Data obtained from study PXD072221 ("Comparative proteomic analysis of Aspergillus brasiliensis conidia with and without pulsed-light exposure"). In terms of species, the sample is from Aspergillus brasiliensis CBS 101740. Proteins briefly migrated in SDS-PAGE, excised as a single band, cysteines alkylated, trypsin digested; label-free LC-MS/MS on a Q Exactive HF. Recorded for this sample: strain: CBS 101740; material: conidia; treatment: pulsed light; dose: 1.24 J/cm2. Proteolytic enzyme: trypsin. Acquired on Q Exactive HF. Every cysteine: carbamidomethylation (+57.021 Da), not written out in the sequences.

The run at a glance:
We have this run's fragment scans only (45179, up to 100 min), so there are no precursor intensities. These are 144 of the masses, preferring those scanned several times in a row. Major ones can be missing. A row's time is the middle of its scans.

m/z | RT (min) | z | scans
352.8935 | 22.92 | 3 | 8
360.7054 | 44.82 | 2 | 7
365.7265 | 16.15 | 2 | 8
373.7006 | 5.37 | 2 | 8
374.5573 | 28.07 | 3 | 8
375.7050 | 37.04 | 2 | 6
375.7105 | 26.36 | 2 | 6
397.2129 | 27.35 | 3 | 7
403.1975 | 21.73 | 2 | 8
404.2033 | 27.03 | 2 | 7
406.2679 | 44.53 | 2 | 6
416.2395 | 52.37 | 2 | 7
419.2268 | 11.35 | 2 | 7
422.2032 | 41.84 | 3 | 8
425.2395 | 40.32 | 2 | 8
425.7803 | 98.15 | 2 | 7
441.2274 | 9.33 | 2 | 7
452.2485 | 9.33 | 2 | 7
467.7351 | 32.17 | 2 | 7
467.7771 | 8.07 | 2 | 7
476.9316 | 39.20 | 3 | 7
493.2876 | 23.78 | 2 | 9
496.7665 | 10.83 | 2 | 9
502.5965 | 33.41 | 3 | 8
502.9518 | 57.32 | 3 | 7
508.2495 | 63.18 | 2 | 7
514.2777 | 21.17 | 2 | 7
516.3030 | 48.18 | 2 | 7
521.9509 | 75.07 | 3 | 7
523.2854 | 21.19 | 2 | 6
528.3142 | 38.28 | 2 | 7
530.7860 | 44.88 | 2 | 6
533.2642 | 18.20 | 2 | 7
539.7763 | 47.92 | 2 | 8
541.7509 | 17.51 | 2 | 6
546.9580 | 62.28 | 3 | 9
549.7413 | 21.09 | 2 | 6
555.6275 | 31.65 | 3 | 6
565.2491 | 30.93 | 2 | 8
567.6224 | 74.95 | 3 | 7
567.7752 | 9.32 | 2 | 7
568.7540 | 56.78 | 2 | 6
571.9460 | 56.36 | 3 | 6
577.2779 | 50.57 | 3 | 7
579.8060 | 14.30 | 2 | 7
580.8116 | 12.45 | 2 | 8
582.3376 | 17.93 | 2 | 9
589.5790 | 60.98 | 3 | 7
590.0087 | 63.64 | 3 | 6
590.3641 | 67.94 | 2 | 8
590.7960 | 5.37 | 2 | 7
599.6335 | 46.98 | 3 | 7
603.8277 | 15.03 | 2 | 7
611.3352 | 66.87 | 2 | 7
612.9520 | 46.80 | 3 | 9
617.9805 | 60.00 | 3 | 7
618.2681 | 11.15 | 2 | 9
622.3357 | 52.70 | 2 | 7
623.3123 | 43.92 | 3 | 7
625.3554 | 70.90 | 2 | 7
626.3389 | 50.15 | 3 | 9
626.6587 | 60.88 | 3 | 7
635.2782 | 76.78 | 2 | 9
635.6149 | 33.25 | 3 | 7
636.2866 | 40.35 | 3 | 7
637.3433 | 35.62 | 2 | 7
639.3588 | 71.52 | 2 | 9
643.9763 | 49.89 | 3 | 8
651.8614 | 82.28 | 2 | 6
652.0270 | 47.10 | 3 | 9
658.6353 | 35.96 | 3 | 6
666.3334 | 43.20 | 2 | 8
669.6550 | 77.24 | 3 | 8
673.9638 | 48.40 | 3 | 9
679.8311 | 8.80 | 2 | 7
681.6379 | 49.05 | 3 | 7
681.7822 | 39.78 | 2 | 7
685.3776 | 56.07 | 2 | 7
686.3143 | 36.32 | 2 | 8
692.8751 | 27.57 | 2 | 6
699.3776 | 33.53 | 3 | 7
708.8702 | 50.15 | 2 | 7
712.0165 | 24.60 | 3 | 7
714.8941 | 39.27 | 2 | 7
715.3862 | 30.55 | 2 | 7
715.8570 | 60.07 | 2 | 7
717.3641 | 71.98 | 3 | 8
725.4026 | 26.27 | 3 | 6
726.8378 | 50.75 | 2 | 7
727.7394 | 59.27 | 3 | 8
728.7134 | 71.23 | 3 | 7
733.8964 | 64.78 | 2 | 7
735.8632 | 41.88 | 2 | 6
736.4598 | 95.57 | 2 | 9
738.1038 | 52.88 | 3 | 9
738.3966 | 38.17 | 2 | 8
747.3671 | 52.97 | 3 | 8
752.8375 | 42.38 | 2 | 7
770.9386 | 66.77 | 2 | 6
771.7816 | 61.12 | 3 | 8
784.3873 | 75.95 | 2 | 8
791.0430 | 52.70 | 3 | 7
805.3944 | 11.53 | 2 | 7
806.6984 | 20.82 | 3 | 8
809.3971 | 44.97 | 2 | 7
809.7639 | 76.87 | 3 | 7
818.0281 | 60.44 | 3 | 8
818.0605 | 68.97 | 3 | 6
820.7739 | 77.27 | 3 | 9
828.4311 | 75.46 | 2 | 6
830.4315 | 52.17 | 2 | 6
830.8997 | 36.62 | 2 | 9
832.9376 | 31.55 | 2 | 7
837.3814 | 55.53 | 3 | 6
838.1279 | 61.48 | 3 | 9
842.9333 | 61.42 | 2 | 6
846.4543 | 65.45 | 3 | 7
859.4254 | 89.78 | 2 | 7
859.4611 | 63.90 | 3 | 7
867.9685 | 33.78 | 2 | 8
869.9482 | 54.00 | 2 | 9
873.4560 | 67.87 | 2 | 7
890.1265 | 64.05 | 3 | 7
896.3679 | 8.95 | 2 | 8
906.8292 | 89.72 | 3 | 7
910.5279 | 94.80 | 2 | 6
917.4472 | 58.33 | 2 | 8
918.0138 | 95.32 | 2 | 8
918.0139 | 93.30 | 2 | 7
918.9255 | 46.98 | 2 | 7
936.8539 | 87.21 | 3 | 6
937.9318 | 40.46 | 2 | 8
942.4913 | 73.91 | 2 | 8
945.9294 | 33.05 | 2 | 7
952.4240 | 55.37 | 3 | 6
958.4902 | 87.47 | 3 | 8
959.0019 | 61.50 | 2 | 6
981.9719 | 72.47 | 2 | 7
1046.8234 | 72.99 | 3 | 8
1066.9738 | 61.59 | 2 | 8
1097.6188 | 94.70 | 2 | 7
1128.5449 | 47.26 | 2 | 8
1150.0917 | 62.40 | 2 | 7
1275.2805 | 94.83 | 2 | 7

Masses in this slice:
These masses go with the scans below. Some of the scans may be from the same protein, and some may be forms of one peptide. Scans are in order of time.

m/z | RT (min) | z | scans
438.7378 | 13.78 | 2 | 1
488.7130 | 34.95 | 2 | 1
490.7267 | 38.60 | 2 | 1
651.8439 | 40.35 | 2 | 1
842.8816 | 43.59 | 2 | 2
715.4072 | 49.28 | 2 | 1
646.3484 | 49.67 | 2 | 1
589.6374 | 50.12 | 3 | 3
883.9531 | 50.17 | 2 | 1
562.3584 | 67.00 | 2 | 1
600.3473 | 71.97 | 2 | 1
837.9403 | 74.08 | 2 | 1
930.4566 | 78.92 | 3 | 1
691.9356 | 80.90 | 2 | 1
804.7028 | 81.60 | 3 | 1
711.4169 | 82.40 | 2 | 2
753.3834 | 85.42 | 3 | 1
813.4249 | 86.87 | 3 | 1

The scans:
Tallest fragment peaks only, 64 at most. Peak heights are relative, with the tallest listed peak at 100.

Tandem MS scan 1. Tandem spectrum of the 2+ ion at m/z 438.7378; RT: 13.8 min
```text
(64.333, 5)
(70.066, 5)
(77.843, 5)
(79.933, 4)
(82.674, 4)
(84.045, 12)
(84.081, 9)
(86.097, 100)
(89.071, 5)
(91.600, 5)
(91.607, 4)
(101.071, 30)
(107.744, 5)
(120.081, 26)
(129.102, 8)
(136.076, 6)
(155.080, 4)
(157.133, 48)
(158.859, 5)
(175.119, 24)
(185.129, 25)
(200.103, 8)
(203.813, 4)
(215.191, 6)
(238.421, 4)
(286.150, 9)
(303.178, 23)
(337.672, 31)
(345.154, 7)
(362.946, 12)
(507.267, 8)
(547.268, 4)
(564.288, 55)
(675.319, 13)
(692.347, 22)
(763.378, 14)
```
Fragment matches:
y(1) +R 175.12
y(2) +Q 303.18
y(4) +GF 507.27
y(5) +G 564.29
y(6) +Q 692.35
y(7) +A 763.38
b(2) +LA 185.13
y(2)-NH3 286.15
y(5)-NH3 547.27
y(6)-NH3 675.32
a(2) 157.13
internal AQ 200.10
imm. Q-NH3 84.05
imm. L/I 86.10
imm. Q 101.07
imm. F 120.08
Call: LAQGGFQR (99%)

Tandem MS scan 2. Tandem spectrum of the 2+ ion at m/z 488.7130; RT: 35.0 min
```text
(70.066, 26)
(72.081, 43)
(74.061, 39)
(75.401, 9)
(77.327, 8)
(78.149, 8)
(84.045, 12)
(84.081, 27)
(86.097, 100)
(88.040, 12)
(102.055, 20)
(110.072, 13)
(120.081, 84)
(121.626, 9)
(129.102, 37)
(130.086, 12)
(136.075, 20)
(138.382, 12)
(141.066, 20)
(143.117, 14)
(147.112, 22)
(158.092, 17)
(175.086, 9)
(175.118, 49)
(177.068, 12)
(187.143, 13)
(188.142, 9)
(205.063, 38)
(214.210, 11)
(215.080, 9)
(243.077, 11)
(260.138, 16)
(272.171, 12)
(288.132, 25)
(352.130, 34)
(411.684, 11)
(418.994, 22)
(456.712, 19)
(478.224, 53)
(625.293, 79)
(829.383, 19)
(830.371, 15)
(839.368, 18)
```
Fragment matches:
y(1) +R 175.12
y(4) +STD 478.22
y(5) +F 625.29
y(7) +GF 829.38
b(2) +M(ox)G 205.06
b(3) +F 352.13
y(1)-NH3 158.09
b(2)-CH4SO 141.07
b(3)-CH4SO 288.13
a(2) 177.07
parent-CH4SO^2+ 456.71
imm. T 74.06
imm. D 88.04
imm. F 120.08
Call: M(ox)GFFSTDR (99%)

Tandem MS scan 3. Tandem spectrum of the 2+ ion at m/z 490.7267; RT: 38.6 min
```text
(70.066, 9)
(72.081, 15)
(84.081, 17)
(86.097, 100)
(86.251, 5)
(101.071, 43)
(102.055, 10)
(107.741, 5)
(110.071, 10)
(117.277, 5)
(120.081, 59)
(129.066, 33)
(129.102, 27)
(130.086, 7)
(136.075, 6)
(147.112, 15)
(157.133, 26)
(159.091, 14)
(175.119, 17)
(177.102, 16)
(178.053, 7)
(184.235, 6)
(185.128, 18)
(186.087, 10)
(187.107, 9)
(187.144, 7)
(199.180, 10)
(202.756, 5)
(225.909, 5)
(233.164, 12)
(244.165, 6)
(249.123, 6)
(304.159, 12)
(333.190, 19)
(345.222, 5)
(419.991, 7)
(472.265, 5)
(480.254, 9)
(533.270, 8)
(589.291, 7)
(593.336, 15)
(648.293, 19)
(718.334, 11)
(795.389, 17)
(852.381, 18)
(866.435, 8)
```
Fragment matches:
y(1) +K 147.11
y(2) +W 333.19
y(4) +EA 533.27
y(5) +D 648.29
y(7) +GF 852.38
b(2) +GA 129.07
b(3) +G 186.09
y(1)-H2O 129.10
y(1)-NH3 130.09
a(2) 101.07
imm. K-NH3 84.08
imm. E 102.06
imm. F 120.08
imm. W 159.09
Call: GAGFDEAWK (99%)

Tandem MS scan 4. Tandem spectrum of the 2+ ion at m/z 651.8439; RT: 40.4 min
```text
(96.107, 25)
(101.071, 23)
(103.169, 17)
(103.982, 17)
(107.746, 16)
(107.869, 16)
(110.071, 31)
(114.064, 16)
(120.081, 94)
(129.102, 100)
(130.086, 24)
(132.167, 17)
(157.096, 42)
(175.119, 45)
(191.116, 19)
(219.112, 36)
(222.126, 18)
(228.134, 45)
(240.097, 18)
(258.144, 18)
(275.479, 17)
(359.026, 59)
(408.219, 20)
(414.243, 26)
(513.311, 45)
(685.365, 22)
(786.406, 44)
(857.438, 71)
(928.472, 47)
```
Fragment matches:
y(1) +R 175.12
y(4) +PAA 414.24
y(5) +V 513.31
y(7) +GD 685.37
y(8) +T 786.41
y(9) +A 857.44
y(10) +A 928.47
b(2) +GV 157.10
b(3) +A 228.13
a(2) 129.10
internal AF-CO 191.12
internal AF 219.11
imm. F 120.08
Call: GVAFAATGDVPAAR (99%)

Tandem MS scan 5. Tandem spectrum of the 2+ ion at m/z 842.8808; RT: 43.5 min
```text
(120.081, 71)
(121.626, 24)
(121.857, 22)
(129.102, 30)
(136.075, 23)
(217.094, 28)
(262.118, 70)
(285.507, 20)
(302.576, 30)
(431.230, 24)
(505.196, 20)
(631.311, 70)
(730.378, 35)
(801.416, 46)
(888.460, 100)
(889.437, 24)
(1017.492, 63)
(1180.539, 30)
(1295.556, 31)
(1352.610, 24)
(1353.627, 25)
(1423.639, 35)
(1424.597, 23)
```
Fragment matches:
y(3) +QQR 431.23
y(5) +AE 631.31
y(6) +V 730.38
y(7) +A 801.42
y(8) +S 888.46
y(9) +E 1017.49
y(10) +Y 1180.54
y(11) +D 1295.56
y(12) +G 1352.61
y(13) +A 1423.64
b(2) +FN 262.12
b(5) +AGD 505.20
imm. F 120.08
imm. Y 136.08
Call: FNAGDYESAVAEQQR (99%)

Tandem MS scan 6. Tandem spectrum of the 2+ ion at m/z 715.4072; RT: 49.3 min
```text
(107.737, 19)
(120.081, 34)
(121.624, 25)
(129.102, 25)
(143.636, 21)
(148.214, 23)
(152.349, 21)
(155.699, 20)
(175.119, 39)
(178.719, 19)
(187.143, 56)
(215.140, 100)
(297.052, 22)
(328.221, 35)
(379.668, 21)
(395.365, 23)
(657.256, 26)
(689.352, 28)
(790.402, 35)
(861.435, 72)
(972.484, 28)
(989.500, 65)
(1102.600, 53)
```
Fragment matches:
y(1) +R 175.12
y(6) 689.35
y(7) +T 790.40
y(8) +A 861.44
y(9) +Q 989.50
y(10) +I 1102.60
b(2) +TL 215.14
b(3) +I 328.22
y(9)-NH3 972.48
a(2) 187.14
Call: TLIIQATGTLNER (99%)

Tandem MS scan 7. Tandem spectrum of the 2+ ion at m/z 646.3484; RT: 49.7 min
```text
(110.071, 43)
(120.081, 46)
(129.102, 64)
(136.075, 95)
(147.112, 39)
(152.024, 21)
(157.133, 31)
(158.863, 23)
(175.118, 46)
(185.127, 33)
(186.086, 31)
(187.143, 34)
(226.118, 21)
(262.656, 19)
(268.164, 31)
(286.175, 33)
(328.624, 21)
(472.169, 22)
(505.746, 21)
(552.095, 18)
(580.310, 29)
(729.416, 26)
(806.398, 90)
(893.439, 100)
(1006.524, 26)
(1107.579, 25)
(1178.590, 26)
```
Fragment matches:
y(1) +R 175.12
y(4) +LYE 580.31
y(6) +PE 806.40
y(7) +S 893.44
y(8) +L 1006.52
y(9) +T 1107.58
y(10) +A 1178.59
b(2) +IA 185.13
b(3) +T 286.18
b(3)-H2O 268.16
a(2) 157.13
imm. Y 136.08
Call: IATLSPELYER (99%)

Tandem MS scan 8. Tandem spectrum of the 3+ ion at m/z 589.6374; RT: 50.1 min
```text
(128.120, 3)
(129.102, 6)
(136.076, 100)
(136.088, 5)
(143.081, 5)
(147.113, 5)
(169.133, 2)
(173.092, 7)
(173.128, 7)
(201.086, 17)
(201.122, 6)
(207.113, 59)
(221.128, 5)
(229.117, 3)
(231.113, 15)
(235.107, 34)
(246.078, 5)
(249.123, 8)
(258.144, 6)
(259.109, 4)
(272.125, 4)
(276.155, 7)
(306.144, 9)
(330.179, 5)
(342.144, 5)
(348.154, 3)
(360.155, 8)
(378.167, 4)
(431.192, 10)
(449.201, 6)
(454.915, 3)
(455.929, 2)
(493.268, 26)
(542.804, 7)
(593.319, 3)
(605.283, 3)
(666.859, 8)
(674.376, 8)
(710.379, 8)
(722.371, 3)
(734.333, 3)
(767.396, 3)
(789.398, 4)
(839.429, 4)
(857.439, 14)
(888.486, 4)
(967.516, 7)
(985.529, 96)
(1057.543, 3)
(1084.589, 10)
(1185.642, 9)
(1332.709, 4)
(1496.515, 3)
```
Fragment matches:
y(1) +K 147.11
y(2) +E 276.16
y(5) +RIE 674.38
y(6) +D 789.40
y(7) +V 888.49
y(8) +P 985.53
y(8)^2+ 493.27
y(9) +V 1084.59
y(9)^2+ 542.80
y(10) +T 1185.64
y(10)^2+ 593.32
y(11) +F 1332.71
y(11)^2+ 666.86
b(2) +YA 235.11
b(3) +A 306.14
y(1)-H2O 129.10
y(2)-H2O 258.14
y(8)-H2O 967.52
y(12)-H2O^2+ 722.37
a(2) 207.11
internal AA 143.08
internal AE-CO 173.09
internal TV-CO 173.13
internal AE 201.09
internal TV 201.12
internal FT-CO 221.13
internal FT-H2O 231.11
internal FT 249.12
internal AAE 272.13
internal AEF 348.15
internal EFT-H2O 360.16
internal EFT 378.17
internal AEFT 449.20
internal PVDRIE 710.38
imm. Y 136.08
Call: YAAEFTVPVDRIEEK (99%)

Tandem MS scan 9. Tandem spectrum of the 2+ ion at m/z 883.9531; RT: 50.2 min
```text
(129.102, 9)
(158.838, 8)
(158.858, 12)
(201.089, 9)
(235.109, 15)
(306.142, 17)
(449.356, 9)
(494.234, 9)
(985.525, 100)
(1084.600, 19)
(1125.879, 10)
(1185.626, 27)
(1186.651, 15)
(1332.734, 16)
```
Same neutral mass as scan 8, at another charge and at about the same time. Recurring here: that scan's b(2), b(3), y(8), y(9), y(10) and y(11).
Fragment matches:
y(8) 985.53
y(9) +V 1084.60
y(10) +T 1185.63
y(11) +F 1332.73
b(2) +YA 235.11
b(3) +A 306.14
y(1)-H2O 129.10
Call: YAAEFTVPVDRIEEK (90%)

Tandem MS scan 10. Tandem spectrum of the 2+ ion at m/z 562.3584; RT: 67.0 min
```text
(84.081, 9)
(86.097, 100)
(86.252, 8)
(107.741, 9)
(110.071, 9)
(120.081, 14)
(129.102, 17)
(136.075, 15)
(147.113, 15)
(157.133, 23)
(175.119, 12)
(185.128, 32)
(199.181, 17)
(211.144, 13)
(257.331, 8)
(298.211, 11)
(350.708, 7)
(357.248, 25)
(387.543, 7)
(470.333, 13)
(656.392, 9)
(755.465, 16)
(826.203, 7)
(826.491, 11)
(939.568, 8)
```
Fragment matches:
y(1) +K 147.11
y(3) +PI 357.25
y(4) +I 470.33
y(6) +AD 656.39
y(7) +V 755.47
y(8) +A 826.49
b(2) +LA 185.13
b(3) +L 298.21
y(1)-H2O 129.10
a(2) 157.13
internal IP 211.14
imm. K-NH3 84.08
imm. L/I 86.10
Call: LALAVADIPIK (99%)

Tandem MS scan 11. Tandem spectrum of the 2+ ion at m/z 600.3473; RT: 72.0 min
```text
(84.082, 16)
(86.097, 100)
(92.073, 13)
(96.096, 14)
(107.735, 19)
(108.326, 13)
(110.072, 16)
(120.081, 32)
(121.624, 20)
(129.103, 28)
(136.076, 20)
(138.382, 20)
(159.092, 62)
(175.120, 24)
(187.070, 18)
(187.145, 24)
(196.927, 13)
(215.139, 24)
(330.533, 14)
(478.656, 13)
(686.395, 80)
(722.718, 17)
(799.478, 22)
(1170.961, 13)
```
Fragment matches:
y(1) +R 175.12
y(7) 686.40
y(8) +I 799.48
b(2) +IT 215.14
a(2) 187.15
imm. L/I 86.10
imm. W 159.09
Call: ITWIGLGNIGR (90%)

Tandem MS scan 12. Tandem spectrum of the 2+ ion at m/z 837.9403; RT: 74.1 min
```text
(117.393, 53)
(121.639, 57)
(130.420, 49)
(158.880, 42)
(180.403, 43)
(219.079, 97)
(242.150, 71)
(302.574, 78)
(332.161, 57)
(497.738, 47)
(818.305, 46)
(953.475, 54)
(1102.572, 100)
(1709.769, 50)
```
Fragment matches:
y(9) 1102.57
b(2) +SM 219.08
b(3) +L 332.16
Call: SMLQILEEIRADEK (60%); alternatively other (40%)

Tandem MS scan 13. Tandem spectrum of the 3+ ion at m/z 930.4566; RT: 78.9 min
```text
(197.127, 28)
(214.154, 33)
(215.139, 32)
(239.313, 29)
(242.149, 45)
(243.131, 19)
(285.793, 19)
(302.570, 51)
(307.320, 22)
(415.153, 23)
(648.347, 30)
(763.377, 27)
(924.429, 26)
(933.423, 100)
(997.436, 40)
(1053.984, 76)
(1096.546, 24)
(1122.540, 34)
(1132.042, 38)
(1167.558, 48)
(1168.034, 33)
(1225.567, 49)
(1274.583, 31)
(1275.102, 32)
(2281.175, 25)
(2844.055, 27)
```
Fragment matches:
y(8) 1096.55
y(16)^2+ 933.42
y(17)^2+ +Q 997.44
y(18)^2+ +L 1053.98
y(20)^2+ +GV 1132.04
y(21)^2+ +A 1167.56
y(23)^2+ +VD 1274.58
b(2) +QL 242.15
y(16)-H2O^2+ 924.43
b(23)-H2O^2+ 1225.57
a(2) 214.15
Call: QLVDAGVLQPGEAANDDRDFENLFR (90%)

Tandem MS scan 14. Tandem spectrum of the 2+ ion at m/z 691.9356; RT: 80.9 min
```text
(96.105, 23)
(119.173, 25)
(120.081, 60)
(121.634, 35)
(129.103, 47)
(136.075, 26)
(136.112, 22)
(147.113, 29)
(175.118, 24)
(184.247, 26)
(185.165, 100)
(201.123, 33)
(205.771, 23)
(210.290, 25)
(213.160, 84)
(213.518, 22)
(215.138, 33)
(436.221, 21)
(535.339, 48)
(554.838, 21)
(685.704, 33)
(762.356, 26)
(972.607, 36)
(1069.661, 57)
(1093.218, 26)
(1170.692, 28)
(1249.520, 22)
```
Fragment matches:
y(1) +K 147.11
y(9) 972.61
y(10) +P 1069.66
y(10)^2+ 535.34
y(11) +T 1170.69
b(2) +VI 213.16
y(1)-H2O 129.10
a(2) 185.17
Call: VITPSSLVQLVVK (90%)

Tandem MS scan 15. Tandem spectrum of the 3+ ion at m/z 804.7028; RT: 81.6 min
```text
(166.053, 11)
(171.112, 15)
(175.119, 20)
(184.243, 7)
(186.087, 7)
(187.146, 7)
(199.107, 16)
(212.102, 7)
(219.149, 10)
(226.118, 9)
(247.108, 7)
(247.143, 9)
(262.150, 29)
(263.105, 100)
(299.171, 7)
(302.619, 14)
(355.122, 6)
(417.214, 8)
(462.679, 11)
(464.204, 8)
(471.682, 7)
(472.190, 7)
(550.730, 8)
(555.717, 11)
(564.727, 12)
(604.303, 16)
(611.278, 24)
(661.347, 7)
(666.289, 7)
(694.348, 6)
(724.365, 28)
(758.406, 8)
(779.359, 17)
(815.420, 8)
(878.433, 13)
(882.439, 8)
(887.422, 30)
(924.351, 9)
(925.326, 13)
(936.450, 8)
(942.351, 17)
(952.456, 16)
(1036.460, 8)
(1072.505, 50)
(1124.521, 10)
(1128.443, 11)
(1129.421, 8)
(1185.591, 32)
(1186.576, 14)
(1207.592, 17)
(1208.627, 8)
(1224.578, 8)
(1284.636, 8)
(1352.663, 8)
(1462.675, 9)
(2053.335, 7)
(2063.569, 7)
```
Fragment matches:
y(1) +R 175.12
y(2) +S 262.15
y(4) +SD 464.20
y(5) +F 611.28
y(6) +L 724.37
y(7) +Y 887.42
y(9) +GQ 1072.51
y(10) +L 1185.59
y(11) +V 1284.64
y(15)^2+ 878.43
b(8) 942.35
b(8)^2+ 471.68
b(9) +W 1128.44
b(9)^2+ 564.73
b(2)-CH4SO 212.10
b(8)-H2O 924.35
b(8)-NH3 925.33
b(8)-H2O^2+ 462.68
b(9)-H2O^2+ 555.72
internal LG 171.11
internal GQ 186.09
internal LGQ 299.17
Call: QM(ox)EDHGVEWVLGQYLFSDSR (99%)

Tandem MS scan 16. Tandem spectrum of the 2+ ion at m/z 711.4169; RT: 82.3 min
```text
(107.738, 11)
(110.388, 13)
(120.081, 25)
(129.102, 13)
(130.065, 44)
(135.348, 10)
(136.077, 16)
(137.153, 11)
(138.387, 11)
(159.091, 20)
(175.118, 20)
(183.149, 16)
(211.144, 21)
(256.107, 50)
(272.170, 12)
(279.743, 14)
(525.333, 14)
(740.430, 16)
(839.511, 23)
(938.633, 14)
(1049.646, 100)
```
Fragment matches:
y(1) +R 175.12
y(2) +P 272.17
y(6) 740.43
y(7) +V 839.51
y(9) +PL 1049.65
y(9)^2+ 525.33
b(2)-H2O 256.11
internal PL-CO 183.15
internal PL 211.14
imm. W 159.09
Call: WSVPLVQNLLPR (90%)

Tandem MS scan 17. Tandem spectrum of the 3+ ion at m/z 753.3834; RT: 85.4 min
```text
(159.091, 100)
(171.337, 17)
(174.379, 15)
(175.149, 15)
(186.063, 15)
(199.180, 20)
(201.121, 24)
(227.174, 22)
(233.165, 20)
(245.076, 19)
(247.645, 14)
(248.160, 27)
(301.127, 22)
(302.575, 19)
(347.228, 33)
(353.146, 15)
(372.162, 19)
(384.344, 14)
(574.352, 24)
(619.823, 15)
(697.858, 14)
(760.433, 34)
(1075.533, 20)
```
Fragment matches:
y(2) +TK 248.16
y(3) +V 347.23
y(5) +NI 574.35
y(6) +W 760.43
y(9) +DEA 1075.53
b(2) +IL 227.17
a(2) 199.18
internal VT 201.12
internal DE 245.08
internal WN 301.13
internal AWN 372.16
imm. W 159.09
Call: ILIDNEGLEWDEAWNIVTK (90%)

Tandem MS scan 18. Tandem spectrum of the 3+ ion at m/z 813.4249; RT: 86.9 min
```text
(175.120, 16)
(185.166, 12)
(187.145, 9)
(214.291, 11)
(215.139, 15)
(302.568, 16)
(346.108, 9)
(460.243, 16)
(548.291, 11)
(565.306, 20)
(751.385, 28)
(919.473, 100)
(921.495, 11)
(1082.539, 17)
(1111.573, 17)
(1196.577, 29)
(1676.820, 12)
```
Fragment matches:
y(1) +R 175.12
y(5) 565.31
y(6) +W 751.39
y(8) +PA 919.47
y(8)^2+ 460.24
y(9) +Y 1082.54
y(10) +N 1196.58
b(11)-H2O 1111.57
internal TL-CO 187.15
internal TL 215.14
Call: LAACLLDSLATLNYPAWGYGLR (90%)

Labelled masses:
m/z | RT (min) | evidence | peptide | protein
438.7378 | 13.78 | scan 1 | LAQGGFQR | Uncharacterized protein (A0A1L9UPA3)
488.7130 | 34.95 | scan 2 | M(ox)GFFSTDR | Alpha-1,4 glucan phosphorylase (A0A1L9UPZ3)
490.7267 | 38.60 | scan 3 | GAGFDEAWK | HypA-like protein (A0A1L9UCH5)
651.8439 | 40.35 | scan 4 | GVAFAATGDVPAAR | Tetratricopeptide repeat domain protein (A0A1L9UEU3)
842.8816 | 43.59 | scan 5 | FNAGDYESAVAEQQR | Alpha-1,4 glucan phosphorylase (A0A1L9UPZ3)
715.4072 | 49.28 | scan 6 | TLIIQATGTLNER | Phosphatidylglycerol/phosphatidylinositol transfer protein (A0A1L9UXG6)
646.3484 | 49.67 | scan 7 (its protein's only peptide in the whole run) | IATLSPELYER | Aminotransferase class I/classII large domain-containing protein (A0A1L9UH41) (rests on one peptide)
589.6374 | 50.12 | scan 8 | YAAEFTVPVDRIEEK | HypA-like protein (A0A1L9UCH5)
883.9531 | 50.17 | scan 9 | YAAEFTVPVDRIEEK | HypA-like protein (A0A1L9UCH5)
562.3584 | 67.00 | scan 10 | LALAVADIPIK | Tetratricopeptide repeat domain protein (A0A1L9UEU3)
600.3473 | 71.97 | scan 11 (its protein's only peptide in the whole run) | ITWIGLGNIGR | 6-phosphogluconate dehydrogenase NADP-binding domain-containing protein (A0A1L9UXP8) (rests on one peptide)
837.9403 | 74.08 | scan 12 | SMLQILEEIRADEK (uncertain) | HypA-like protein (A0A1L9UCH5), if the peptide is right
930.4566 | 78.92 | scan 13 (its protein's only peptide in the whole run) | QLVDAGVLQPGEAANDDRDFENLFR | SAC domain-containing protein (A0A1L9UHU8) (rests on one peptide)
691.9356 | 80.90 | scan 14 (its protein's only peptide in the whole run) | VITPSSLVQLVVK | J domain-containing protein (A0A1L9URK2) (rests on one peptide)
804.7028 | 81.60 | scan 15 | QM(ox)EDHGVEWVLGQYLFSDSR | HypA-like protein (A0A1L9UCH5)
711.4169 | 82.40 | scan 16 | WSVPLVQNLLPR | Alpha-1,4 glucan phosphorylase (A0A1L9UPZ3)
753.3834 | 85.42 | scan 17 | ILIDNEGLEWDEAWNIVTK | Alpha-1,4 glucan phosphorylase (A0A1L9UPZ3)
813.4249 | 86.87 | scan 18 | LAACLLDSLATLNYPAWGYGLR | Alpha-1,4 glucan phosphorylase (A0A1L9UPZ3)

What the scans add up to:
- Scans 2, 5, 16, 17 and 18: 5 peptides of Alpha-1,4 glucan phosphorylase (ASPBRDRAFT_671154, A0A1L9UPZ3). These scans cover residues 187-208, 310-324, 397-415, 432-443 and 855-862 of its 881 residues.
- Scans 3, 8, 9 and 15: 3 peptides of HypA-like protein (ASPBRDRAFT_45694, A0A1L9UCH5). These scans cover residues 177-196, 307-321 and 481-489 of its 498 residues. Scan 12 may belong here too.
- Scans 4 and 10: 2 peptides of Tetratricopeptide repeat domain protein (ASPBRDRAFT_45482, A0A1L9UEU3). These scans cover residues 383-396 and 540-550 of its 573 residues.